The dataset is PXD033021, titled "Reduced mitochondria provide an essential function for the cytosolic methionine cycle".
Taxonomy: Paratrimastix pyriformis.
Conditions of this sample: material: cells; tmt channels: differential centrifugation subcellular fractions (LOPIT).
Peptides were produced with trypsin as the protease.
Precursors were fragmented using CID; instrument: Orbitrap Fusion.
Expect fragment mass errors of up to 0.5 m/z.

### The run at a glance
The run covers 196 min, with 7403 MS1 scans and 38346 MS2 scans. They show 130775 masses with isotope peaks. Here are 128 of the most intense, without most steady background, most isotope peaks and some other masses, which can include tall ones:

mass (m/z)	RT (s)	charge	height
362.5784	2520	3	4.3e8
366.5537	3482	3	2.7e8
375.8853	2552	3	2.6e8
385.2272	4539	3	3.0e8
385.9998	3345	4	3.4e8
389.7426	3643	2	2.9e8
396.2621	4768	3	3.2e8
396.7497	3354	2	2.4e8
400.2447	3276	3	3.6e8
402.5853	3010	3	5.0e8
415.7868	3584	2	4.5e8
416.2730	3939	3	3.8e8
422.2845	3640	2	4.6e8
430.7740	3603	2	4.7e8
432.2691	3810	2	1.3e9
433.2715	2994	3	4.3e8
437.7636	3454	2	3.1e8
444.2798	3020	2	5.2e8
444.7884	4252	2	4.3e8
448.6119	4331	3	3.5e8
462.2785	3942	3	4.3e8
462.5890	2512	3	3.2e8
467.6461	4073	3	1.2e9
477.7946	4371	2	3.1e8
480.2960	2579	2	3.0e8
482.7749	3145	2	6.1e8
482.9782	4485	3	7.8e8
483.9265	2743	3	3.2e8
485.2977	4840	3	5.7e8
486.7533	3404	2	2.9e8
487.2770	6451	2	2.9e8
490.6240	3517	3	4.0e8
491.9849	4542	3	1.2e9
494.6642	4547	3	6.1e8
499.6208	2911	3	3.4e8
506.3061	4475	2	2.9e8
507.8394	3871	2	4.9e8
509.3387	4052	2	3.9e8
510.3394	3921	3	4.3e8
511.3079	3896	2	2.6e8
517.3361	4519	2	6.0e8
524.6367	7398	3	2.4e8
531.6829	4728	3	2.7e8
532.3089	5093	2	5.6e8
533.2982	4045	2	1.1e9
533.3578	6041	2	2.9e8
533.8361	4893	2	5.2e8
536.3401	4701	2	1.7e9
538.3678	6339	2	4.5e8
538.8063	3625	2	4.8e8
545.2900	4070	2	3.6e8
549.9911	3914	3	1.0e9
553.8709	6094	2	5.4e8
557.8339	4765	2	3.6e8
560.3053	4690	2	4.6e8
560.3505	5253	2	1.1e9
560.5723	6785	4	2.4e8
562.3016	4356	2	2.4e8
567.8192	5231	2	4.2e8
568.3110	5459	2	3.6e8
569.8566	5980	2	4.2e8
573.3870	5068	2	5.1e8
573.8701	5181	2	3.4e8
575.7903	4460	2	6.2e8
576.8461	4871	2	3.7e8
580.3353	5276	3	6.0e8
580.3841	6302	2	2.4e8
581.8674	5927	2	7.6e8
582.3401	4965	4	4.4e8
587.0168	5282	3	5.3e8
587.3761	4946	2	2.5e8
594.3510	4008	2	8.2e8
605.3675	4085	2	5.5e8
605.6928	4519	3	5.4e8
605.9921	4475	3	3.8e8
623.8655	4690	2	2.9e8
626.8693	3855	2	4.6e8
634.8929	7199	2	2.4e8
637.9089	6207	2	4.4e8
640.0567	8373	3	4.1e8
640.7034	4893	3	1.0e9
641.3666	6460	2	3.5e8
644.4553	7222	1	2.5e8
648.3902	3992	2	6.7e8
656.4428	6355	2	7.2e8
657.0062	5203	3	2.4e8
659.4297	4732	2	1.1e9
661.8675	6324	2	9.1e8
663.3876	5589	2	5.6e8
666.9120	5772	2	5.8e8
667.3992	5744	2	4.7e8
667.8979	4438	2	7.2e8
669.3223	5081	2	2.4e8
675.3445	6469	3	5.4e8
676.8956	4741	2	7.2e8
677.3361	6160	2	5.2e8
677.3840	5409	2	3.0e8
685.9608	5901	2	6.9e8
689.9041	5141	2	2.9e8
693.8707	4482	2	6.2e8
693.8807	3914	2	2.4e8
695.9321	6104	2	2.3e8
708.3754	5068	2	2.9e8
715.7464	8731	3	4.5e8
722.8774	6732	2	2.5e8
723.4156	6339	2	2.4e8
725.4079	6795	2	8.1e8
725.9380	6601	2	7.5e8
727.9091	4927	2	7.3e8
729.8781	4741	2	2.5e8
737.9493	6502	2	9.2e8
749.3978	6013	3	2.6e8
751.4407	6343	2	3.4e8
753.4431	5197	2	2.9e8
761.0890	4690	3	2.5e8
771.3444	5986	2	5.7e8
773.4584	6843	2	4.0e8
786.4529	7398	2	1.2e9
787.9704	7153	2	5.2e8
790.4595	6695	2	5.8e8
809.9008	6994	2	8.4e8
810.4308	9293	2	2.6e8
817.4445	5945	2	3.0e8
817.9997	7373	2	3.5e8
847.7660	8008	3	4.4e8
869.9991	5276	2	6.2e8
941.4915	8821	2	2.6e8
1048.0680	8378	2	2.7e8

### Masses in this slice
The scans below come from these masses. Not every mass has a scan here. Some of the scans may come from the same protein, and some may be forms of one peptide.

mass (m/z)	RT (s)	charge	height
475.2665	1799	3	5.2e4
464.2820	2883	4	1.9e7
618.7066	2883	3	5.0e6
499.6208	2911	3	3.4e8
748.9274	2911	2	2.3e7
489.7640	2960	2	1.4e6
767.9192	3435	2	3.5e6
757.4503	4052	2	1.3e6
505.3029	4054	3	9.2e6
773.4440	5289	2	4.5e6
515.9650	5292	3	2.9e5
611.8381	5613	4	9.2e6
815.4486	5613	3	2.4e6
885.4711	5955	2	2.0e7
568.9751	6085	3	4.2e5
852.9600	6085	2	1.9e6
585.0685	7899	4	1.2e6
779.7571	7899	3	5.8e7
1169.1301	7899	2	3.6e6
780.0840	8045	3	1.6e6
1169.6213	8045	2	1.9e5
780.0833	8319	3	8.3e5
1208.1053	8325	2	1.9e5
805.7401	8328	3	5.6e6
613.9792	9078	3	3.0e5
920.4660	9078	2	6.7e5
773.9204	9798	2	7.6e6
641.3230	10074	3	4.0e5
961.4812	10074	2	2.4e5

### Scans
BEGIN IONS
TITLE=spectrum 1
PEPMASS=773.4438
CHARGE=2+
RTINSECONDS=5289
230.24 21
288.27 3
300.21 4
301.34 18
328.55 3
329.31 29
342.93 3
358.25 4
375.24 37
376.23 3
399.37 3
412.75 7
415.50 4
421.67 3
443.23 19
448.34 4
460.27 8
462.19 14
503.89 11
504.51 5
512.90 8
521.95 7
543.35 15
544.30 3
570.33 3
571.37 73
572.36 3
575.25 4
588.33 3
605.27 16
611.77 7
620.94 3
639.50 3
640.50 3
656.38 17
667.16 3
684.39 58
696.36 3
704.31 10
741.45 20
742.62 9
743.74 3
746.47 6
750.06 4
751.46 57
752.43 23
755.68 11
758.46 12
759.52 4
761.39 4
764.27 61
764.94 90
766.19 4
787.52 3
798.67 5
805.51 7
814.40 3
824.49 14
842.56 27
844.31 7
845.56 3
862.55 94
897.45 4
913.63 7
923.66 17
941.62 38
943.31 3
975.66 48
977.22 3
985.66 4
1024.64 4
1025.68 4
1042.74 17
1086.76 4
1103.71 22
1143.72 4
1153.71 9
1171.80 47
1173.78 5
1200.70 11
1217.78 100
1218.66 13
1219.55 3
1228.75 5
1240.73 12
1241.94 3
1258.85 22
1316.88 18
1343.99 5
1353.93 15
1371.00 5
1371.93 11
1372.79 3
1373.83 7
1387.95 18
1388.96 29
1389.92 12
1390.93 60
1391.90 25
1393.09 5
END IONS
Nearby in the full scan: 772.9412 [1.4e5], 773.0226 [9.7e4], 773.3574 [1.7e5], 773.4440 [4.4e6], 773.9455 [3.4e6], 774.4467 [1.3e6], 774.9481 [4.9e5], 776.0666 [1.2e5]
Ranking:
1) [+229.1629]-VNQIGTVTESIR: secure
From: phosphopyruvate hydratase (PAPYR_1396, A0SNX4)
Explained peaks:
m/z 288.27: y2
m/z 301.34: a1
m/z 329.31: b1
m/z 358.25: y3-NH3
m/z 375.24: y3
m/z 376.23: y3 iso1
m/z 415.50: a2
m/z 443.23: b2
m/z 504.51: y4
m/z 543.35: a3
m/z 571.37: b3
m/z 572.36: b3 iso1
m/z 588.33: y5-NH3
m/z 605.27: y5
m/z 656.38: a4
m/z 684.39: b4
m/z 704.31: y6
m/z 741.45: b5
m/z 742.62: b5 iso1
m/z 764.27: parent-H2O 2+
m/z 787.52: y7-H2O
m/z 805.51: y7
m/z 824.49: b6-H2O
m/z 842.56: b6
m/z 862.55: y8
m/z 913.63: a7
m/z 923.66: b7-H2O
m/z 941.62: b7
m/z 975.66: y9
m/z 1024.64: b8-H2O
m/z 1042.74: b8
m/z 1103.71: y10
m/z 1143.72: a9
m/z 1153.71: b9-H2O
m/z 1171.80: b9
m/z 1200.70: y11-NH3
m/z 1217.78: y11
m/z 1218.66: y11 iso1
m/z 1240.73: b10-H2O
m/z 1258.85: b10
m/z 1353.93: b11-H2O
m/z 1371.93: b11
m/z 1372.79: b11 iso1

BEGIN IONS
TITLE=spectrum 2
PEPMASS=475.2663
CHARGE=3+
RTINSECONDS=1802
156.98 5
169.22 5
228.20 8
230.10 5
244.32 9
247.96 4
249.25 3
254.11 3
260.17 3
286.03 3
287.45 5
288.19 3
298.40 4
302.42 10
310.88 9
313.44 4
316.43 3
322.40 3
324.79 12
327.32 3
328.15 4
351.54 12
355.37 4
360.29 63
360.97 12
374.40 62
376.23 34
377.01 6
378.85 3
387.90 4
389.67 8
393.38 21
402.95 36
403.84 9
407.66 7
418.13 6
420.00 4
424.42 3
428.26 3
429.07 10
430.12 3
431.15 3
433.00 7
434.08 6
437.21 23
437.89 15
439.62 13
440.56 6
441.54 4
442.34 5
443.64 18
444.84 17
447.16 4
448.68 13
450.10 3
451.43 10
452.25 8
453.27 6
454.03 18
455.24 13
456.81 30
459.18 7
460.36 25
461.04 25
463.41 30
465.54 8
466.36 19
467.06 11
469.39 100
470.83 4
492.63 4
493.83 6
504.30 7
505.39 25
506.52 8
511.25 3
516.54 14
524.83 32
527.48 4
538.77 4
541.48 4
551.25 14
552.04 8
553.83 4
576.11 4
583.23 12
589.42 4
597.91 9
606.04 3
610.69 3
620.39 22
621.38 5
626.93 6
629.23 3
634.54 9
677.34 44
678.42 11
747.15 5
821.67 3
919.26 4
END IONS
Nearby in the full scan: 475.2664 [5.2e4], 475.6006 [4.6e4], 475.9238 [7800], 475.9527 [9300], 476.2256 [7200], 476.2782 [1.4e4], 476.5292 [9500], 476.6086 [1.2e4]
Ranking:
1) RVHTGPVGDEK[+229.1629]: secure
From: Nascent polypeptide-associated complex subunit beta (PAPYR_10044, A0ABQ8U6W8)
Explained peaks:
m/z 228.20: a2
m/z 310.88: y3 2+
m/z 324.79: b6 2+
m/z 374.40: b7 2+
m/z 376.23: y1
m/z 393.38: b3
m/z 402.95: b8 2+
m/z 437.21: y6 2+
m/z 451.43: b9-H2O 2+
m/z 460.36: b9 2+
m/z 469.39: parent-H2O 3+
m/z 505.39: y2
m/z 506.52: y2 iso1
m/z 516.54: y8 2+
m/z 524.83: b10 2+
m/z 551.25: b5
m/z 620.39: y3
m/z 621.38: y3 iso1
m/z 634.54: y10 2+
m/z 677.34: y4
m/z 678.42: y4 iso1

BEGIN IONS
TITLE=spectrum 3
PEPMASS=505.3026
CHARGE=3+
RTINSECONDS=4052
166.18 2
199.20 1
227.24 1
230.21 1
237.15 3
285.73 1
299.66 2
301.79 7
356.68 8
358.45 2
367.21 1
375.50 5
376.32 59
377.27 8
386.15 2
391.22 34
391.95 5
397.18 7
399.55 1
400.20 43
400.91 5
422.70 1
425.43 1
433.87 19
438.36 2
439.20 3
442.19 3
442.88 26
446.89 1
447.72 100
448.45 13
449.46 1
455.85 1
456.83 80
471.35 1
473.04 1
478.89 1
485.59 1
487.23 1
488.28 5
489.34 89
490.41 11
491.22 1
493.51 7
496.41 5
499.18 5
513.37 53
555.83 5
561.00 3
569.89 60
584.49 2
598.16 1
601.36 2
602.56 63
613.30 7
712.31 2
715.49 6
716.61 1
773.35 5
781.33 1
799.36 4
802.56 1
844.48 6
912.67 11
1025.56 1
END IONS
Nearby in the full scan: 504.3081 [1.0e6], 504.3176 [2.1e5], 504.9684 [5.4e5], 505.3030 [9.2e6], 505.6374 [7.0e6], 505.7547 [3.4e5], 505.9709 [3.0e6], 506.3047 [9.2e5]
Ranking:
1) [+229.1629]-HAC[+57.0215]NSLLLK[+229.1629]: secure
From: phosphopyruvate hydratase (PAPYR_1396, A0SNX4)
Explained peaks:
m/z 301.79: y3 2+
m/z 356.68: b4 2+
m/z 376.32: y1
m/z 377.27: y1 iso1
m/z 391.22: b5-H2O 2+
m/z 400.20: b5 2+
m/z 447.72: b6-H2O 2+
m/z 456.83: b6 2+
m/z 489.34: y2
m/z 490.41: y2 iso1
m/z 513.37: b7 2+
m/z 561.00: b8-H2O 2+
m/z 569.89: b8 2+
m/z 602.56: y3
m/z 715.49: y4
m/z 716.61: y4 iso1
m/z 799.36: b5
m/z 912.67: b6

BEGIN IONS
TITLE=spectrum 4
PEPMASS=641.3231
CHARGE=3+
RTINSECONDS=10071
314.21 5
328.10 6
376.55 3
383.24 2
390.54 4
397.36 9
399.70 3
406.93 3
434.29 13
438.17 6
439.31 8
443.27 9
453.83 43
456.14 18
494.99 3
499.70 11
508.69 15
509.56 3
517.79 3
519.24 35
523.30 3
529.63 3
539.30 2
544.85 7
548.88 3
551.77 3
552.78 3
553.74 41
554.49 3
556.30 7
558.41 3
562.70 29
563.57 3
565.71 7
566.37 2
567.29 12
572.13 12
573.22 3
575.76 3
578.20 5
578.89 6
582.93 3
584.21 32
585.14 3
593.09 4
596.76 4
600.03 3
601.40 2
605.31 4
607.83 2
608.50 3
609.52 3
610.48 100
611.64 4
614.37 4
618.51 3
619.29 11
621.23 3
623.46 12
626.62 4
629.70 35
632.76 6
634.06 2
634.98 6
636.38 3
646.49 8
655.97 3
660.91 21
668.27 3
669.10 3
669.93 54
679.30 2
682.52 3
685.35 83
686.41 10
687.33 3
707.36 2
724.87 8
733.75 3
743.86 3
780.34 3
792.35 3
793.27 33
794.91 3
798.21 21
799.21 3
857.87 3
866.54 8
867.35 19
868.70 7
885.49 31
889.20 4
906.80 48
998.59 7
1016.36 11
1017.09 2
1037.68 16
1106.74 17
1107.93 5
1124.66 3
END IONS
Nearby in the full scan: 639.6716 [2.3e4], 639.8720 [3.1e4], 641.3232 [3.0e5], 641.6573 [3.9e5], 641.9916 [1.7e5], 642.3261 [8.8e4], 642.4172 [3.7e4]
Ranking:
1) [+229.1629]-SLTDFLMSLTQQHGD: secure
From: Nascent polypeptide-associated complex subunit beta (PAPYR_10044, A0ABQ8U6W8)
Explained peaks:
m/z 328.10: y3
m/z 397.36: b5 2+
m/z 434.29: y8-H2O 2+
m/z 443.27: y8 2+
m/z 453.83: b6 2+
m/z 456.14: y4
m/z 499.70: y9-H2O 2+
m/z 508.69: y9 2+
m/z 519.24: b7 2+
m/z 553.74: b8-H2O 2+
m/z 562.70: b8 2+
m/z 567.29: y5-NH3
m/z 584.21: y5
m/z 585.14: y5 iso1
m/z 610.48: b9-H2O 2+
m/z 619.29: b9 2+
m/z 646.49: b4
m/z 660.91: b10-H2O 2+
m/z 669.93: b10 2+
m/z 685.35: y6
m/z 686.41: y6 iso1
m/z 724.87: b11-H2O 2+
m/z 793.27: b5
m/z 798.21: y7 or b12 2+
m/z 867.35: y8-H2O
m/z 885.49: y8
m/z 1016.36: y9
m/z 1037.68: b7
m/z 1124.66: b8

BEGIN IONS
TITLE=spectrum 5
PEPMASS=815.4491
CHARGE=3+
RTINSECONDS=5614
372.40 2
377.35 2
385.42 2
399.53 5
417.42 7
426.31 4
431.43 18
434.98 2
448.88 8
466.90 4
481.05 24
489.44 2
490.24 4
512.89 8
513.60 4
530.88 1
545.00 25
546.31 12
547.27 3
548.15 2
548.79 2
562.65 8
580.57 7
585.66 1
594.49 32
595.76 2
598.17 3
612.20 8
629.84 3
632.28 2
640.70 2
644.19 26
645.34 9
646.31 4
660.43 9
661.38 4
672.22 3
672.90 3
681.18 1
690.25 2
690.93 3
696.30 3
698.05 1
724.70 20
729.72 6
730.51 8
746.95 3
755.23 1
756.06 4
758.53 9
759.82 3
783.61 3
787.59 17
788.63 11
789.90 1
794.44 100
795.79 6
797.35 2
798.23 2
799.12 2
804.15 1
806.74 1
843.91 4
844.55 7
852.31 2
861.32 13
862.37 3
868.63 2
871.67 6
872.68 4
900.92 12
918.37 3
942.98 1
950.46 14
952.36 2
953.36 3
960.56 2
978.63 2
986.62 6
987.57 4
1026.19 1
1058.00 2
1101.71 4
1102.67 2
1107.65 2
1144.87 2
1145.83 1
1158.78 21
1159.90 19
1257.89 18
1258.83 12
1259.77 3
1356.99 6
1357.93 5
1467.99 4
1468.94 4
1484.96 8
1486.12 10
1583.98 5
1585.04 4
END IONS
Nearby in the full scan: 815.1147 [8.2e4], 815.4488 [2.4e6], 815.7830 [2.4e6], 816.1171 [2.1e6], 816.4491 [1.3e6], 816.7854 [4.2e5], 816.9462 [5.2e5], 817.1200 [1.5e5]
Ranking:
1) [+229.1629]-M[+15.9949]IPHHVQVVGDDLLVTNVGR: secure
From: phosphopyruvate hydratase (PAPYR_1396, A0SNX4)
Explained peaks:
m/z 377.35: b1
m/z 431.43: b5 2+
m/z 481.05: b6 2+
m/z 545.00: b7 2+
m/z 546.31: y5
m/z 547.27: y5 iso1
m/z 594.49: b8 2+
m/z 644.19: b9 2+
m/z 724.70: b4
m/z 758.53: y7
m/z 787.59: b12 2+
m/z 861.32: y16 2+
m/z 871.67: y8
m/z 872.68: y8 iso1
m/z 900.92: b14 2+
m/z 950.46: b15 2+
m/z 986.62: y9
m/z 987.57: y9 iso1
m/z 1101.71: y10
m/z 1102.67: y10 iso1
m/z 1158.78: y11
m/z 1159.90: y11 iso1
m/z 1257.89: y12
m/z 1258.83: y12 iso1
m/z 1356.99: y13
m/z 1357.93: y13 iso1
m/z 1484.96: y14
m/z 1583.98: y15
m/z 1585.04: y15 iso1

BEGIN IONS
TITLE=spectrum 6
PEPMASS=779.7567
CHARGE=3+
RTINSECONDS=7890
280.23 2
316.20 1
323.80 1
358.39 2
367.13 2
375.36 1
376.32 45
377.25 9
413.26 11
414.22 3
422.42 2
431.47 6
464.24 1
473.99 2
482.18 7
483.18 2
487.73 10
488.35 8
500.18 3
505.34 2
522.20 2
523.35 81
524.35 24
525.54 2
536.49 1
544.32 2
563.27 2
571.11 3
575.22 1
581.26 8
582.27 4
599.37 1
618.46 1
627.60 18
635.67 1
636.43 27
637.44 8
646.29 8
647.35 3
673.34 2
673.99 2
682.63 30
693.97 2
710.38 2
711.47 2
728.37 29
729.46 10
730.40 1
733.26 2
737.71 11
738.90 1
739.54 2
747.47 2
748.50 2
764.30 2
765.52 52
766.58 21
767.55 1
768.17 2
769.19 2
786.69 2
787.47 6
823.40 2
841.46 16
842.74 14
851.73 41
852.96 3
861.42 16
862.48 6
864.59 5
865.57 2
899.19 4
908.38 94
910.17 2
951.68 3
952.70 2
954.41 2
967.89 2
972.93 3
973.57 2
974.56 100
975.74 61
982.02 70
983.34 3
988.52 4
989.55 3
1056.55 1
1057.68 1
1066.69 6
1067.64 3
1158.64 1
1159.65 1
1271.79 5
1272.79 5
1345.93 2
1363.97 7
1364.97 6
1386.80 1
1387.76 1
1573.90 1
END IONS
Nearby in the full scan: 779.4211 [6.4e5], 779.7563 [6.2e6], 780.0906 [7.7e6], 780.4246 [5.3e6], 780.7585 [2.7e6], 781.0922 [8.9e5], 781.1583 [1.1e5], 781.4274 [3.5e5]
Ranking:
1) [+229.1629]-QC[+57.0215]GASQIPSIDSVELFK[+229.1629]: secure
From: Nascent polypeptide-associated complex subunit beta (PAPYR_10044, A0ABQ8U6W8)
Explained peaks:
m/z 376.32: y1
m/z 377.25: y1 iso1
m/z 487.73: b7 2+
m/z 500.18: b2-H2O
m/z 505.34: y2-H2O
m/z 523.35: y2
m/z 524.35: y2 iso1
m/z 581.26: y8-H2O 2+
m/z 627.60: b10-H2O 2+
m/z 636.43: y3
m/z 637.44: y3 iso1
m/z 646.29: b4
m/z 647.35: b4 iso1
m/z 673.34: y10-H2O 2+
m/z 682.63: y10 2+
m/z 693.97: b11 2+
m/z 728.37: b12-H2O 2+
m/z 737.71: b12 2+
m/z 747.47: y4-H2O
m/z 765.52: y4
m/z 766.58: y4 iso1
m/z 842.74: b14-H2O 2+
m/z 851.73: b14 2+
m/z 861.42: b6
m/z 862.48: b6 iso1
m/z 864.59: y5
m/z 865.57: y5 iso1
m/z 908.38: b15 2+
m/z 951.68: y6
m/z 952.70: y6 iso1
m/z 974.56: b7
m/z 975.74: b7 iso1
m/z 1066.69: y7
m/z 1067.64: y7 iso1
m/z 1271.79: b10

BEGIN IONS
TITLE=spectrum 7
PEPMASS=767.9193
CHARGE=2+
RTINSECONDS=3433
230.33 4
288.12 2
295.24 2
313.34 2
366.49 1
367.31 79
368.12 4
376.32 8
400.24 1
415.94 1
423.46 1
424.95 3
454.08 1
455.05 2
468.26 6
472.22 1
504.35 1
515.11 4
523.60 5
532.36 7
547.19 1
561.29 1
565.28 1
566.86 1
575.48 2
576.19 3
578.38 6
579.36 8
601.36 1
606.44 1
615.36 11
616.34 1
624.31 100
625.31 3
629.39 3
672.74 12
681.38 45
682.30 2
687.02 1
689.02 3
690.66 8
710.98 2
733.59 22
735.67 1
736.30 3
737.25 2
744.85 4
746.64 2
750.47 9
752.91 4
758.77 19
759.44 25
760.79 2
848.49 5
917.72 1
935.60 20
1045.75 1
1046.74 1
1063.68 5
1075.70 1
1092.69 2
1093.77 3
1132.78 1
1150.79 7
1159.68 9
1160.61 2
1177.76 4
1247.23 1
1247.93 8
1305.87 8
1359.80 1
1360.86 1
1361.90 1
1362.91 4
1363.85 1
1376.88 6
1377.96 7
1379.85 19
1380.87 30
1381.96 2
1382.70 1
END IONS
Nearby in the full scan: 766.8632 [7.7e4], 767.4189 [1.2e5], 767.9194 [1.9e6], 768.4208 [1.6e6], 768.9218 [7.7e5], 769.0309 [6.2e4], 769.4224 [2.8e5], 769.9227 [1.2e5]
Ranking:
1) [+42.0106]-MNPSQSDK[+229.1629]K[+229.1629]: secure
From: Nascent polypeptide-associated complex subunit beta (PAPYR_10044, A0ABQ8U6W8)
Explained peaks:
m/z 288.12: b2
m/z 367.31: b3-H2O
m/z 376.32: y1
m/z 468.26: y4 2+
m/z 532.36: y5 2+
m/z 615.36: y7-H2O 2+
m/z 624.31: y7 2+
m/z 672.74: y8-H2O 2+
m/z 681.38: y8 2+
m/z 733.59: y2
m/z 758.77: parent-H2O 2+
m/z 848.49: y3
m/z 935.60: y4
m/z 1063.68: y5
m/z 1150.79: y6
m/z 1159.68: b8
m/z 1160.61: b8 iso1
m/z 1247.93: y7

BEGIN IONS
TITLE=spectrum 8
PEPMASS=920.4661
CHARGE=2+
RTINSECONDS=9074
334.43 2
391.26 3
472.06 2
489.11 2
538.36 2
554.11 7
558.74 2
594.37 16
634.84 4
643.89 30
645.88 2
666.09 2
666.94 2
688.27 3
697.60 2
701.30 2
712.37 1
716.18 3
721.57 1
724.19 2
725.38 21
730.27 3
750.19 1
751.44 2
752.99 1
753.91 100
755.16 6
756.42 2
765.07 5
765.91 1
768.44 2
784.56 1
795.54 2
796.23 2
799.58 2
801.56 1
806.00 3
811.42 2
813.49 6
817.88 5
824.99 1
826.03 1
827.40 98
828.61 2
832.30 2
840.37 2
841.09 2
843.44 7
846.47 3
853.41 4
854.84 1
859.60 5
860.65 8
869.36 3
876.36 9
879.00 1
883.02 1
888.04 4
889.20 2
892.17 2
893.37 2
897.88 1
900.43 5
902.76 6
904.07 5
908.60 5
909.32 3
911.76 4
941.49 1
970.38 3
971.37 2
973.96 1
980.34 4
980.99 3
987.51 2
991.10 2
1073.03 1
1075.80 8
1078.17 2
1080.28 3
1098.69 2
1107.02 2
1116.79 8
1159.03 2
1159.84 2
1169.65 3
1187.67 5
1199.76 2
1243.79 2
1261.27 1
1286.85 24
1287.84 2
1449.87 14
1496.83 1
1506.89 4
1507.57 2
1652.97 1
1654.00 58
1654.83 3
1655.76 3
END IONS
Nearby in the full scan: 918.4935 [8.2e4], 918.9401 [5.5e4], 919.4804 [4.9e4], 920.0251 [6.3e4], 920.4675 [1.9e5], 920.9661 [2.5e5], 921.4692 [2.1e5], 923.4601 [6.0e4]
Ranking:
1) [+229.1629]-IEEELGSEAVYGFPA: secure
From: phosphopyruvate hydratase (PAPYR_1396, A0SNX4)
Explained peaks:
m/z 391.26: y4
m/z 843.44: b5
m/z 853.41: y8
m/z 900.43: b6
m/z 911.76: parent-H2O 2+
m/z 987.51: b7
m/z 1098.69: b8-H2O
m/z 1116.79: b8
m/z 1169.65: b9-H2O
m/z 1187.67: b9
m/z 1286.85: b10
m/z 1287.84: b10 iso1
m/z 1449.87: b11
m/z 1506.89: b12
m/z 1654.00: b13
m/z 1654.83: b13 iso1

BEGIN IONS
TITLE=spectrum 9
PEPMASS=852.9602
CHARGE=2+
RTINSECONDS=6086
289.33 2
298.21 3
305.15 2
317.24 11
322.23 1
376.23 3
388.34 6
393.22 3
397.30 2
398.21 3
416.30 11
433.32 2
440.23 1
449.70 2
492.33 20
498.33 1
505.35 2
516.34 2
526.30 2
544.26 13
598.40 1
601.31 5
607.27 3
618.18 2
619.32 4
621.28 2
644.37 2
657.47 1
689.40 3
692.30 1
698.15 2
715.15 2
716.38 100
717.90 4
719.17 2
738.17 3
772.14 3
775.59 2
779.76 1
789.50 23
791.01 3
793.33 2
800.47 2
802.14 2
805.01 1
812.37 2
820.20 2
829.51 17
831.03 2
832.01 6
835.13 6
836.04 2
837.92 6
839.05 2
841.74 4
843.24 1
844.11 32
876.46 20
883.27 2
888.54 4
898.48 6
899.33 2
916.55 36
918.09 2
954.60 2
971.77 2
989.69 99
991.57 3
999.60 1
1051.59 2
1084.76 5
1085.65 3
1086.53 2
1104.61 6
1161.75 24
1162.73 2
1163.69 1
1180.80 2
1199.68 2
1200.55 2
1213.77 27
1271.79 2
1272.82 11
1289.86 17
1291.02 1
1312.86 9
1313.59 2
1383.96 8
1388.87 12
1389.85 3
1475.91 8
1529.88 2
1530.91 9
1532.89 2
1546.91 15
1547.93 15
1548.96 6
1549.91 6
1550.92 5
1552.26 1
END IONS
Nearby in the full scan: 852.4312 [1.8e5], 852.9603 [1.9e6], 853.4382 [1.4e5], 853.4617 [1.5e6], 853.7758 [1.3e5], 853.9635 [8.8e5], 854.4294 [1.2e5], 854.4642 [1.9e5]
Ranking:
1) [+229.1629]-SVQGDLSPAEVAFR: secure
From: GPI mannosyltransferase I (PAPYR_3436, A0ABQ8UMK2)
Explained peaks:
m/z 289.33: a1
m/z 317.24: b1
m/z 376.23: y3-NH3
m/z 388.34: a2
m/z 393.22: y3
m/z 398.21: b2-H2O
m/z 416.30: b2
m/z 492.33: y4
m/z 516.34: a3
m/z 526.30: b3-H2O
m/z 544.26: b3
m/z 601.31: b4
m/z 716.38: b5
m/z 789.50: y7
m/z 829.51: b6
m/z 844.11: parent-H2O 2+
m/z 876.46: y8
m/z 888.54: a7
m/z 898.48: b7-H2O
m/z 899.33: b7-H2O iso1
m/z 916.55: b7
m/z 989.69: y9
m/z 1084.76: b9
m/z 1085.65: b9 iso1
m/z 1104.61: y10
m/z 1161.75: y11
m/z 1162.73: y11 iso1
m/z 1213.77: b10
m/z 1272.82: y12-NH3
m/z 1289.86: y12
m/z 1291.02: y12 iso1
m/z 1312.86: b11
m/z 1383.96: b12
m/z 1388.87: y13
m/z 1389.85: y13 iso1
m/z 1530.91: b13

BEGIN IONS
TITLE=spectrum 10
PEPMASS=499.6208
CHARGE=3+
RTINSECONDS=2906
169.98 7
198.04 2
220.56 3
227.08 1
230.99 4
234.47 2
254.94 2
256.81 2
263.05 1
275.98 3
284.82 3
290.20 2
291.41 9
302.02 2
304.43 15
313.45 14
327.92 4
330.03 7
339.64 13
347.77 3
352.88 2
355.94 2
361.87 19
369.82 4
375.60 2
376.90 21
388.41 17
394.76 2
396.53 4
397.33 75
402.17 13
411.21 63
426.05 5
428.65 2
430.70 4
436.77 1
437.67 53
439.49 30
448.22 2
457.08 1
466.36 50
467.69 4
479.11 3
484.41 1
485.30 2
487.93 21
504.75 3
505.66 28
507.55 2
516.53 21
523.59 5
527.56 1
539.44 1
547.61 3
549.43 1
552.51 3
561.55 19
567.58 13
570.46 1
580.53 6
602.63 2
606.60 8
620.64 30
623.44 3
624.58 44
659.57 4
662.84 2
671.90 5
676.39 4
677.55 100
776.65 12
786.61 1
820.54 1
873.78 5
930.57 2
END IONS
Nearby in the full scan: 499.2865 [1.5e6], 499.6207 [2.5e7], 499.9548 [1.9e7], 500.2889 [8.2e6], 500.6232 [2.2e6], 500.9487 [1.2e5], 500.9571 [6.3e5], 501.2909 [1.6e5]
Against scan 2, the neutral mass is about 73.06 Da heavier. Shared peaks include scan 2's y2, y3, y4, y6 2+ and y8 2+. Moved by the same mass, divided by the ion's charge: scan 2's b5 to 624.58 (b4 here), b7 2+ to 411.21 (b6 2+ here), b8 2+ to 439.49 (b7 2+ here), b10 2+ to 561.55 (b9 2+ here).
Ranking:
1) [+229.1629]-VHTGPVGDEK[+229.1629]: secure
From: Nascent polypeptide-associated complex subunit beta (PAPYR_10044, A0ABQ8U6W8)
Explained peaks:
m/z 339.64: y4 2+
m/z 402.17: b6-H2O 2+
m/z 411.21: b6 2+
m/z 437.67: y6 2+
m/z 439.49: b7 2+
m/z 487.93: b8-H2O 2+
m/z 505.66: y2
m/z 516.53: y8 2+
m/z 561.55: b9 2+
m/z 567.58: b3
m/z 606.60: b4-H2O
m/z 620.64: y3
m/z 624.58: b4
m/z 659.57: y4-H2O
m/z 677.55: y4
m/z 776.65: y5
m/z 873.78: y6

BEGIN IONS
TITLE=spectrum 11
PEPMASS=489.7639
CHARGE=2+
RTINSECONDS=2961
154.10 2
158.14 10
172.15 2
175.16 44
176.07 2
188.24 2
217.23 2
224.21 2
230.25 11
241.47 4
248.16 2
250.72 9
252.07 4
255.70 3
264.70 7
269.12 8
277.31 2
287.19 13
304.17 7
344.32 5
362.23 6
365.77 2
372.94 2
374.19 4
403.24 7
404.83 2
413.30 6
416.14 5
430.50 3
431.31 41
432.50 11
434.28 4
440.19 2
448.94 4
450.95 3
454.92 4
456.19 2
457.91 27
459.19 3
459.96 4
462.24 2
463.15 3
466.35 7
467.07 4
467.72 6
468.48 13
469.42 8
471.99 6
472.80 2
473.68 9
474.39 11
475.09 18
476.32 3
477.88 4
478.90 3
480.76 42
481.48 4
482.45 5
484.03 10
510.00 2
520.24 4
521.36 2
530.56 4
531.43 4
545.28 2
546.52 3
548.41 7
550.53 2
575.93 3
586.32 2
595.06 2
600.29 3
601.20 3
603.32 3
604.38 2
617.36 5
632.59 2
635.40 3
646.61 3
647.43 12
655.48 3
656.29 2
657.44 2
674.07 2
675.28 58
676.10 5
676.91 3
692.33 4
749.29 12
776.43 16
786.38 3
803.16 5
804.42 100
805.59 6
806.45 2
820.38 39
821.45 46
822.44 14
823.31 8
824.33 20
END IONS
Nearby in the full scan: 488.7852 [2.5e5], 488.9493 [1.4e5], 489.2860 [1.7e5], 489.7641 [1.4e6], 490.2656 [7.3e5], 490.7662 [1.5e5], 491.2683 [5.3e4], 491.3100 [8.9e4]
Ranking:
1) [+229.1629]-GGSPFER: probable
From: GPI mannosyltransferase I (PAPYR_3436, A0ABQ8UMK2)
Explained peaks:
m/z 158.14: y1-NH3
m/z 175.16: y1
m/z 287.19: b1
m/z 304.17: y2
m/z 344.32: b2
m/z 403.24: a3
m/z 413.30: b3-H2O
m/z 431.31: b3
m/z 432.50: b3 iso1
m/z 480.76: parent-H2O 2+
m/z 617.36: y5-H2O
m/z 635.40: y5
m/z 647.43: a5
m/z 657.44: b5-H2O
m/z 675.28: b5
m/z 676.10: b5 iso1
m/z 692.33: y6
m/z 776.43: a6
m/z 786.38: b6-H2O
m/z 804.42: b6
m/z 805.59: b6 iso1

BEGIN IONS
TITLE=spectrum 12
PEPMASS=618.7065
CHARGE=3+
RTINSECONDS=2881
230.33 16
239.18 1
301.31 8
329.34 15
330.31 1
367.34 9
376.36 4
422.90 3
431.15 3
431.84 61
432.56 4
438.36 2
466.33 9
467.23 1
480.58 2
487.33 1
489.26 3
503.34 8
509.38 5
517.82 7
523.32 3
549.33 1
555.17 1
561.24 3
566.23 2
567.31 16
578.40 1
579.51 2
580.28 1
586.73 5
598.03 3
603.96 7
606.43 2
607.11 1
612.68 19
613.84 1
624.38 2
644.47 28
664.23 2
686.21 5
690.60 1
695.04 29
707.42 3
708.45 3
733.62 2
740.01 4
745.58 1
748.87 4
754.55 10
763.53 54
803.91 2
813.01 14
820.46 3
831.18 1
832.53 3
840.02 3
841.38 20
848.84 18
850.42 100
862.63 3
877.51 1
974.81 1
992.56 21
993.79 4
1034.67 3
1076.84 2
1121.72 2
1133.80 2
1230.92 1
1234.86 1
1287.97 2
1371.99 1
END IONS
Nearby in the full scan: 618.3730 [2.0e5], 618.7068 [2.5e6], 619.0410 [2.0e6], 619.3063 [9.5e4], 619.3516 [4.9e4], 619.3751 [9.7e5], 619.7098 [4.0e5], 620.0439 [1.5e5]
Relative to scan 10, the neutral mass is about 357.26 Da heavier. Recurring here: scan 10's b4 and b9 2+. Moved by the same mass, divided by the ion's charge: that scan's y2 to 862.63 (y3 here), y4 to 1034.67 (y5 here), y4 2+ to 517.82 (y5 2+ here), y5 to 1133.80 (y6 here), y8 2+ to 695.04 (y9 2+ here).
Ranking:
1) [+229.1629]-VHTGPVGDEK[+229.1629]K[+229.1629]: secure
From: Nascent polypeptide-associated complex subunit beta (PAPYR_10044, A0ABQ8U6W8)
Explained peaks:
m/z 301.31: a1
m/z 329.34: b1
m/z 367.34: y2 2+
m/z 376.36: y1
m/z 431.84: y3 2+
m/z 466.33: b2
m/z 467.23: b2 iso1
m/z 489.26: y4 2+
m/z 517.82: y5 2+
m/z 561.24: b9 2+
m/z 567.31: b3 or y6 2+
m/z 612.68: parent-H2O 3+
m/z 624.38: b4
m/z 644.47: y8 2+
m/z 695.04: y9 2+
m/z 740.01: b10 2+
m/z 754.55: y10-H2O 2+
m/z 763.53: y10 2+
m/z 820.46: b6
m/z 862.63: y3
m/z 877.51: b7
m/z 992.56: b8
m/z 1034.67: y5
m/z 1121.72: b9
m/z 1133.80: y6
m/z 1287.97: y8

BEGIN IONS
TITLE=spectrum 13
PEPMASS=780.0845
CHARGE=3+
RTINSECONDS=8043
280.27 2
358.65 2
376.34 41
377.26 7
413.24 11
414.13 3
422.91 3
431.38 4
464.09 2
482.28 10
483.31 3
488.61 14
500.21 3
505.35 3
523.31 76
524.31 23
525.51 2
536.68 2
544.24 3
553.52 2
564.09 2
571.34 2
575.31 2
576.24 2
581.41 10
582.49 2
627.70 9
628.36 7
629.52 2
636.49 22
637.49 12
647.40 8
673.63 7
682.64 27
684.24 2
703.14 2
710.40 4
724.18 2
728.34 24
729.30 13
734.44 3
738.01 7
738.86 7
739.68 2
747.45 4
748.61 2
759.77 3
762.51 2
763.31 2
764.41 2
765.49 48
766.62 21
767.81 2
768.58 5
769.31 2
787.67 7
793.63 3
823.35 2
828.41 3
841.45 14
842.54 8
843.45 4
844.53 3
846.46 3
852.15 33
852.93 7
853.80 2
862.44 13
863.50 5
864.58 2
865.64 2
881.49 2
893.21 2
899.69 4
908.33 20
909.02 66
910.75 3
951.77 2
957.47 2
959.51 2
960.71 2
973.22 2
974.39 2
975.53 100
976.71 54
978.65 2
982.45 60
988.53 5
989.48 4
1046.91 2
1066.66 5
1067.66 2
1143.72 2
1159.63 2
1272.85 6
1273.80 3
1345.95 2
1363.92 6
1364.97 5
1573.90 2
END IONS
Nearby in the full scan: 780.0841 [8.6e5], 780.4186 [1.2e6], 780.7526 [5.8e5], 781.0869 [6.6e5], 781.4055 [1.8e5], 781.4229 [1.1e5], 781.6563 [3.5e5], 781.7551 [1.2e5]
Relative to scan 6, this peptide measures about 0.98 Da heavier. The peaks in common include scan 6's b14 2+, b15 2+, y1, y2, y3, y4, y7 and y10 2+.
Ranking:
1) [+229.1629]-Q[+0.9840]C[+57.0215]GASQIPSIDSVELFK[+229.1629]: probable
From: Nascent polypeptide-associated complex subunit beta (PAPYR_10044, A0ABQ8U6W8)
Explained peaks:
m/z 376.34: y1
m/z 377.26: y1 iso1
m/z 488.61: b7 2+
m/z 505.35: y2-H2O
m/z 523.31: y2
m/z 524.31: y2 iso1
m/z 571.34: b9-H2O 2+
m/z 581.41: y8-H2O 2+
m/z 636.49: y3
m/z 637.49: y3 iso1
m/z 647.40: b4
m/z 682.64: y10 2+
m/z 734.44: b5
m/z 738.01: b12 2+
m/z 747.45: y4-H2O
m/z 748.61: y4-H2O iso1
m/z 765.49: y4
m/z 766.62: y4 iso1
m/z 787.67: b13 2+
m/z 852.15: b14 2+
m/z 862.44: b6
m/z 863.50: b6 iso1
m/z 908.33: b15 2+
m/z 910.75: y15 2+
m/z 957.47: b7-H2O
m/z 975.53: b7
m/z 976.71: b7 iso1
m/z 982.45: b16 2+
m/z 1066.66: y7
m/z 1067.66: y7 iso1
m/z 1159.63: b9
m/z 1363.92: y10
m/z 1364.97: y10 iso1

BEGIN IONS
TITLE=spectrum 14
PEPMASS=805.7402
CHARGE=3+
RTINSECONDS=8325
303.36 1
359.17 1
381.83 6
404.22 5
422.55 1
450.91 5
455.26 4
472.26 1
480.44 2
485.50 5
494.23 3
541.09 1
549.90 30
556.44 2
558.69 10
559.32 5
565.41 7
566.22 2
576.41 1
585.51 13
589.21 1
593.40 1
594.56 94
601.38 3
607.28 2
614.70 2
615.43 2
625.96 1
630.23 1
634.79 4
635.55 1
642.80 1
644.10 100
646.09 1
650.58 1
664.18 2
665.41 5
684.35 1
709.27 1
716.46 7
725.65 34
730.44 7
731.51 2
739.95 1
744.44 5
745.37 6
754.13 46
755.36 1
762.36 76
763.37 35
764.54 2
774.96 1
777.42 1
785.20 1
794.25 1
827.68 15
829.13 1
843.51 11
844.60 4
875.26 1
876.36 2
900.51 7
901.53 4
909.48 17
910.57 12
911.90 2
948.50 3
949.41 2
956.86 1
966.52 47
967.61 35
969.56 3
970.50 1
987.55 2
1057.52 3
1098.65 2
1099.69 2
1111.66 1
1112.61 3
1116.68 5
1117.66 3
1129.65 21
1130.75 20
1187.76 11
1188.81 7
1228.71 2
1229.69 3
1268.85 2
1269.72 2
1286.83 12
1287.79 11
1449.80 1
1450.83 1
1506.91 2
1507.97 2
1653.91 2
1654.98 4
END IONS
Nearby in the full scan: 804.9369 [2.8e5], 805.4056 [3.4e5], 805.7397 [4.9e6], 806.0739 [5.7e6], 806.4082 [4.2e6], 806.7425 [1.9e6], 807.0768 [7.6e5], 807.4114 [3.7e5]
Compared with scan 8, the neutral mass is about 575.28 Da heavier. Recurring here: that scan's b6, b7, b8, b9, b10, b11 and b13. Moved by the same mass: that scan's y4 to 966.52 (y8 here).
Ranking:
1) [+229.1629]-IEEELGSEAVYGFPAW[+3.9949]TQR: probable
From: phosphopyruvate hydratase (PAPYR_1396, A0SNX4)
Explained peaks:
m/z 381.83: y6 2+
m/z 404.22: y3
m/z 558.69: b8 2+
m/z 565.41: y9 2+
m/z 585.51: b9-H2O 2+
m/z 594.56: b9 2+
m/z 601.38: b3
m/z 634.79: b10-H2O 2+
m/z 644.10: b10 2+
m/z 665.41: y5
m/z 716.46: b11-H2O 2+
m/z 725.65: b11 2+
m/z 730.44: b4
m/z 731.51: b4 iso1
m/z 744.44: y6-H2O
m/z 754.13: b12 2+
m/z 762.36: y6
m/z 763.37: y6 iso1
m/z 827.68: b13 2+
m/z 843.51: b5 or y15 2+
m/z 900.51: b6
m/z 901.53: b6 iso1
m/z 909.48: y7
m/z 910.57: y7 iso1
m/z 948.50: y8-H2O
m/z 949.41: y8-H2O iso1
m/z 966.52: y8
m/z 967.61: y8 iso1
m/z 969.56: b7-H2O
m/z 970.50: b7-H2O iso1
m/z 987.55: b7
m/z 1057.52: b17 2+
m/z 1116.68: b8
m/z 1117.66: b8 iso1
m/z 1129.65: y9
m/z 1187.76: b9
m/z 1188.81: b9 iso1
m/z 1228.71: y10
m/z 1286.83: b10
m/z 1287.79: b10 iso1
m/z 1449.80: b11
m/z 1450.83: b11 iso1
m/z 1653.91: b13

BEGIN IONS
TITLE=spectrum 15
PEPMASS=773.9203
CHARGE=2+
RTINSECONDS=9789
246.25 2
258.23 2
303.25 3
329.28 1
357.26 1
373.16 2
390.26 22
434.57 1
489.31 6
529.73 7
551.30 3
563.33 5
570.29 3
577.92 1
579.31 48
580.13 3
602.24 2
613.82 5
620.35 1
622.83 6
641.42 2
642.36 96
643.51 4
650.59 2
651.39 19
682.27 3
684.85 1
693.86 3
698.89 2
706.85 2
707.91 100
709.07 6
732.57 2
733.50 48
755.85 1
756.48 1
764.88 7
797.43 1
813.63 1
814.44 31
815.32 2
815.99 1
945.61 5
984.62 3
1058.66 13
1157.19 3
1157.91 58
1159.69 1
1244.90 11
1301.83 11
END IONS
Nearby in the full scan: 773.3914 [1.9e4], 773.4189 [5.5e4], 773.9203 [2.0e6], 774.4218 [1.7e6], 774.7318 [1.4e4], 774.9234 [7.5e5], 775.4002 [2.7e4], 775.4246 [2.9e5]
Ranking:
1) [+229.1629]-GFEGLPDLVSGLN: secure
From: Nascent polypeptide-associated complex subunit beta (PAPYR_10044, A0ABQ8U6W8)
Explained peaks:
m/z 246.25: y2
m/z 303.25: y3
m/z 390.26: y4
m/z 489.31: y5
m/z 563.33: b3
m/z 620.35: b4
m/z 733.50: b5
m/z 814.44: y8
m/z 815.32: y8 iso1
m/z 945.61: b7
m/z 984.62: y10
m/z 1058.66: b8
m/z 1157.91: b9
m/z 1244.90: b10
m/z 1301.83: b11

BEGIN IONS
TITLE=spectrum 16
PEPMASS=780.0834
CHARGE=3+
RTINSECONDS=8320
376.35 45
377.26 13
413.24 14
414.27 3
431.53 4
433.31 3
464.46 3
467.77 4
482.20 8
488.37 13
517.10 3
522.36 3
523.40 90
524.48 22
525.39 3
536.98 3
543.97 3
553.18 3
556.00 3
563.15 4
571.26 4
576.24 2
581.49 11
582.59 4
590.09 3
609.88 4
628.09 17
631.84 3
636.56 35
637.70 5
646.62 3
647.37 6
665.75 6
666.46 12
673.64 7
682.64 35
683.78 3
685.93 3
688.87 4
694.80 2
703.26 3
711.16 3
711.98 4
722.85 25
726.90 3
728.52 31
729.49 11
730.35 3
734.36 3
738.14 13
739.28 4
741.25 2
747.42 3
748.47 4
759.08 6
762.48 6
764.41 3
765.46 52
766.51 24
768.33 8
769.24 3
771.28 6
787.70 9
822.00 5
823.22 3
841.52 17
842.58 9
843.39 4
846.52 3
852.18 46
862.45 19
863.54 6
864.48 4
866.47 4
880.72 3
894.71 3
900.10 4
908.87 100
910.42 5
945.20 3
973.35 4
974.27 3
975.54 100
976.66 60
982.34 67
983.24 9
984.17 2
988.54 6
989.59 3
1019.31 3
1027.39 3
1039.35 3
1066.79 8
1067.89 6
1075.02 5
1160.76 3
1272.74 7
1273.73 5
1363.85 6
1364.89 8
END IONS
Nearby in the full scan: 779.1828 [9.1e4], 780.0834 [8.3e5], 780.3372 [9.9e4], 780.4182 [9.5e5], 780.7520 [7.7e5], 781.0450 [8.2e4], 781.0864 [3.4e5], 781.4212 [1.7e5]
Same precursor as scan 13, but 5 min later. Shared peaks include scan 13's b14 2+, b16 2+, y1, y2, y3, y4, y10 and y10 2+.
Ranking:
1) [+229.1629]-Q[+0.9840]C[+57.0215]GASQIPSIDSVELFK[+229.1629]: secure
From: Nascent polypeptide-associated complex subunit beta (PAPYR_10044, A0ABQ8U6W8)
Explained peaks:
m/z 376.35: y1
m/z 377.26: y1 iso1
m/z 488.37: b7 2+
m/z 523.40: y2
m/z 524.48: y2 iso1
m/z 576.24: b3
m/z 581.49: y8-H2O 2+
m/z 628.09: b10-H2O 2+
m/z 636.56: y3
m/z 637.70: y3 iso1
m/z 647.37: b4
m/z 682.64: y10 2+
m/z 734.36: b5
m/z 738.14: b12 2+
m/z 748.47: y4-NH3
m/z 765.46: y4
m/z 766.51: y4 iso1
m/z 787.70: b13 2+
m/z 852.18: b14 2+
m/z 862.45: b6
m/z 863.54: b6 iso1
m/z 908.87: b15 2+
m/z 975.54: b7
m/z 976.66: b7 iso1
m/z 982.34: b16 2+
m/z 1272.74: b10
m/z 1273.73: b10 iso1
m/z 1363.85: y10

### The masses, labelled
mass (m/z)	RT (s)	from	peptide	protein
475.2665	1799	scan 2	RVHTGPVGDEK[+229.1629]	Nascent polypeptide-associated complex subunit beta (A0ABQ8U6W8)
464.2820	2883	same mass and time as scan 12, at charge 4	[+229.1629]-VHTGPVGDEK[+229.1629]K[+229.1629]	Nascent polypeptide-associated complex subunit beta (A0ABQ8U6W8)
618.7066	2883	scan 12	[+229.1629]-VHTGPVGDEK[+229.1629]K[+229.1629]	Nascent polypeptide-associated complex subunit beta (A0ABQ8U6W8)
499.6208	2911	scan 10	[+229.1629]-VHTGPVGDEK[+229.1629]	Nascent polypeptide-associated complex subunit beta (A0ABQ8U6W8)
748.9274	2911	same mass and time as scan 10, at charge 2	[+229.1629]-VHTGPVGDEK[+229.1629]	Nascent polypeptide-associated complex subunit beta (A0ABQ8U6W8)
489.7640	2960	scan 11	[+229.1629]-GGSPFER	GPI mannosyltransferase I (A0ABQ8UMK2)
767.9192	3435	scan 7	[+42.0106]-MNPSQSDK[+229.1629]K[+229.1629]	Nascent polypeptide-associated complex subunit beta (A0ABQ8U6W8)
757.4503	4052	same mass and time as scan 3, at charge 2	[+229.1629]-HAC[+57.0215]NSLLLK[+229.1629]	phosphopyruvate hydratase (A0SNX4)
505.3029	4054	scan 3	[+229.1629]-HAC[+57.0215]NSLLLK[+229.1629]	phosphopyruvate hydratase (A0SNX4)
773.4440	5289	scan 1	[+229.1629]-VNQIGTVTESIR	phosphopyruvate hydratase (A0SNX4)
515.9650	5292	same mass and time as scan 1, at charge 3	[+229.1629]-VNQIGTVTESIR	phosphopyruvate hydratase (A0SNX4)
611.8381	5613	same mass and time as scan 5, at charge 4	[+229.1629]-M[+15.9949]IPHHVQVVGDDLLVTNVGR	phosphopyruvate hydratase (A0SNX4)
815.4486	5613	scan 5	[+229.1629]-M[+15.9949]IPHHVQVVGDDLLVTNVGR	phosphopyruvate hydratase (A0SNX4)
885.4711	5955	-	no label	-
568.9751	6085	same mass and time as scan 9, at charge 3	[+229.1629]-SVQGDLSPAEVAFR	GPI mannosyltransferase I (A0ABQ8UMK2)
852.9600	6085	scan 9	[+229.1629]-SVQGDLSPAEVAFR	GPI mannosyltransferase I (A0ABQ8UMK2)
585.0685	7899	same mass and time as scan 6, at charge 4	[+229.1629]-QC[+57.0215]GASQIPSIDSVELFK[+229.1629]	Nascent polypeptide-associated complex subunit beta (A0ABQ8U6W8)
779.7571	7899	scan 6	[+229.1629]-QC[+57.0215]GASQIPSIDSVELFK[+229.1629]	Nascent polypeptide-associated complex subunit beta (A0ABQ8U6W8)
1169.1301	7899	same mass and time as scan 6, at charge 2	[+229.1629]-QC[+57.0215]GASQIPSIDSVELFK[+229.1629]	Nascent polypeptide-associated complex subunit beta (A0ABQ8U6W8)
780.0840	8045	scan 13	[+229.1629]-Q[+0.9840]C[+57.0215]GASQIPSIDSVELFK[+229.1629]	Nascent polypeptide-associated complex subunit beta (A0ABQ8U6W8)
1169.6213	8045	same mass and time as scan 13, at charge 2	[+229.1629]-Q[+0.9840]C[+57.0215]GASQIPSIDSVELFK[+229.1629]	Nascent polypeptide-associated complex subunit beta (A0ABQ8U6W8)
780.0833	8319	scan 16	[+229.1629]-Q[+0.9840]C[+57.0215]GASQIPSIDSVELFK[+229.1629]	Nascent polypeptide-associated complex subunit beta (A0ABQ8U6W8)
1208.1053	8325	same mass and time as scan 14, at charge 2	[+229.1629]-IEEELGSEAVYGFPAW[+3.9949]TQR	phosphopyruvate hydratase (A0SNX4)
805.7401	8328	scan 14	[+229.1629]-IEEELGSEAVYGFPAW[+3.9949]TQR	phosphopyruvate hydratase (A0SNX4)
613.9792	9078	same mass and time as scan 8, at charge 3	[+229.1629]-IEEELGSEAVYGFPA	phosphopyruvate hydratase (A0SNX4)
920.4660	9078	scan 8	[+229.1629]-IEEELGSEAVYGFPA	phosphopyruvate hydratase (A0SNX4)
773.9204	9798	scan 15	[+229.1629]-GFEGLPDLVSGLN	Nascent polypeptide-associated complex subunit beta (A0ABQ8U6W8)
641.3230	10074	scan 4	[+229.1629]-SLTDFLMSLTQQHGD	Nascent polypeptide-associated complex subunit beta (A0ABQ8U6W8)
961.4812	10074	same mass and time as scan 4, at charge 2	[+229.1629]-SLTDFLMSLTQQHGD	Nascent polypeptide-associated complex subunit beta (A0ABQ8U6W8)

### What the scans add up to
- Scans 1, 3, 5, 8 and 14: 5 peptides of phosphopyruvate hydratase (PAPYR_1396, A0SNX4). These scans cover residues 312-331, 339-359 and 417-435 of its 440 residues.
- Scans 2, 4, 6, 7, 10, 12, 13, 15 and 16: 7 peptides of Nascent polypeptide-associated complex subunit beta (PAPYR_10044, A0ABQ8U6W8). These scans cover residues 1-9, 33-44, 51-67, 99-113 and 116-128 of its 164 residues.
- Scans 9 and 11: 2 peptides of GPI mannosyltransferase I (PAPYR_3436, A0ABQ8UMK2). These scans cover residues 631-644 and 1380-1386 of its 1725 residues.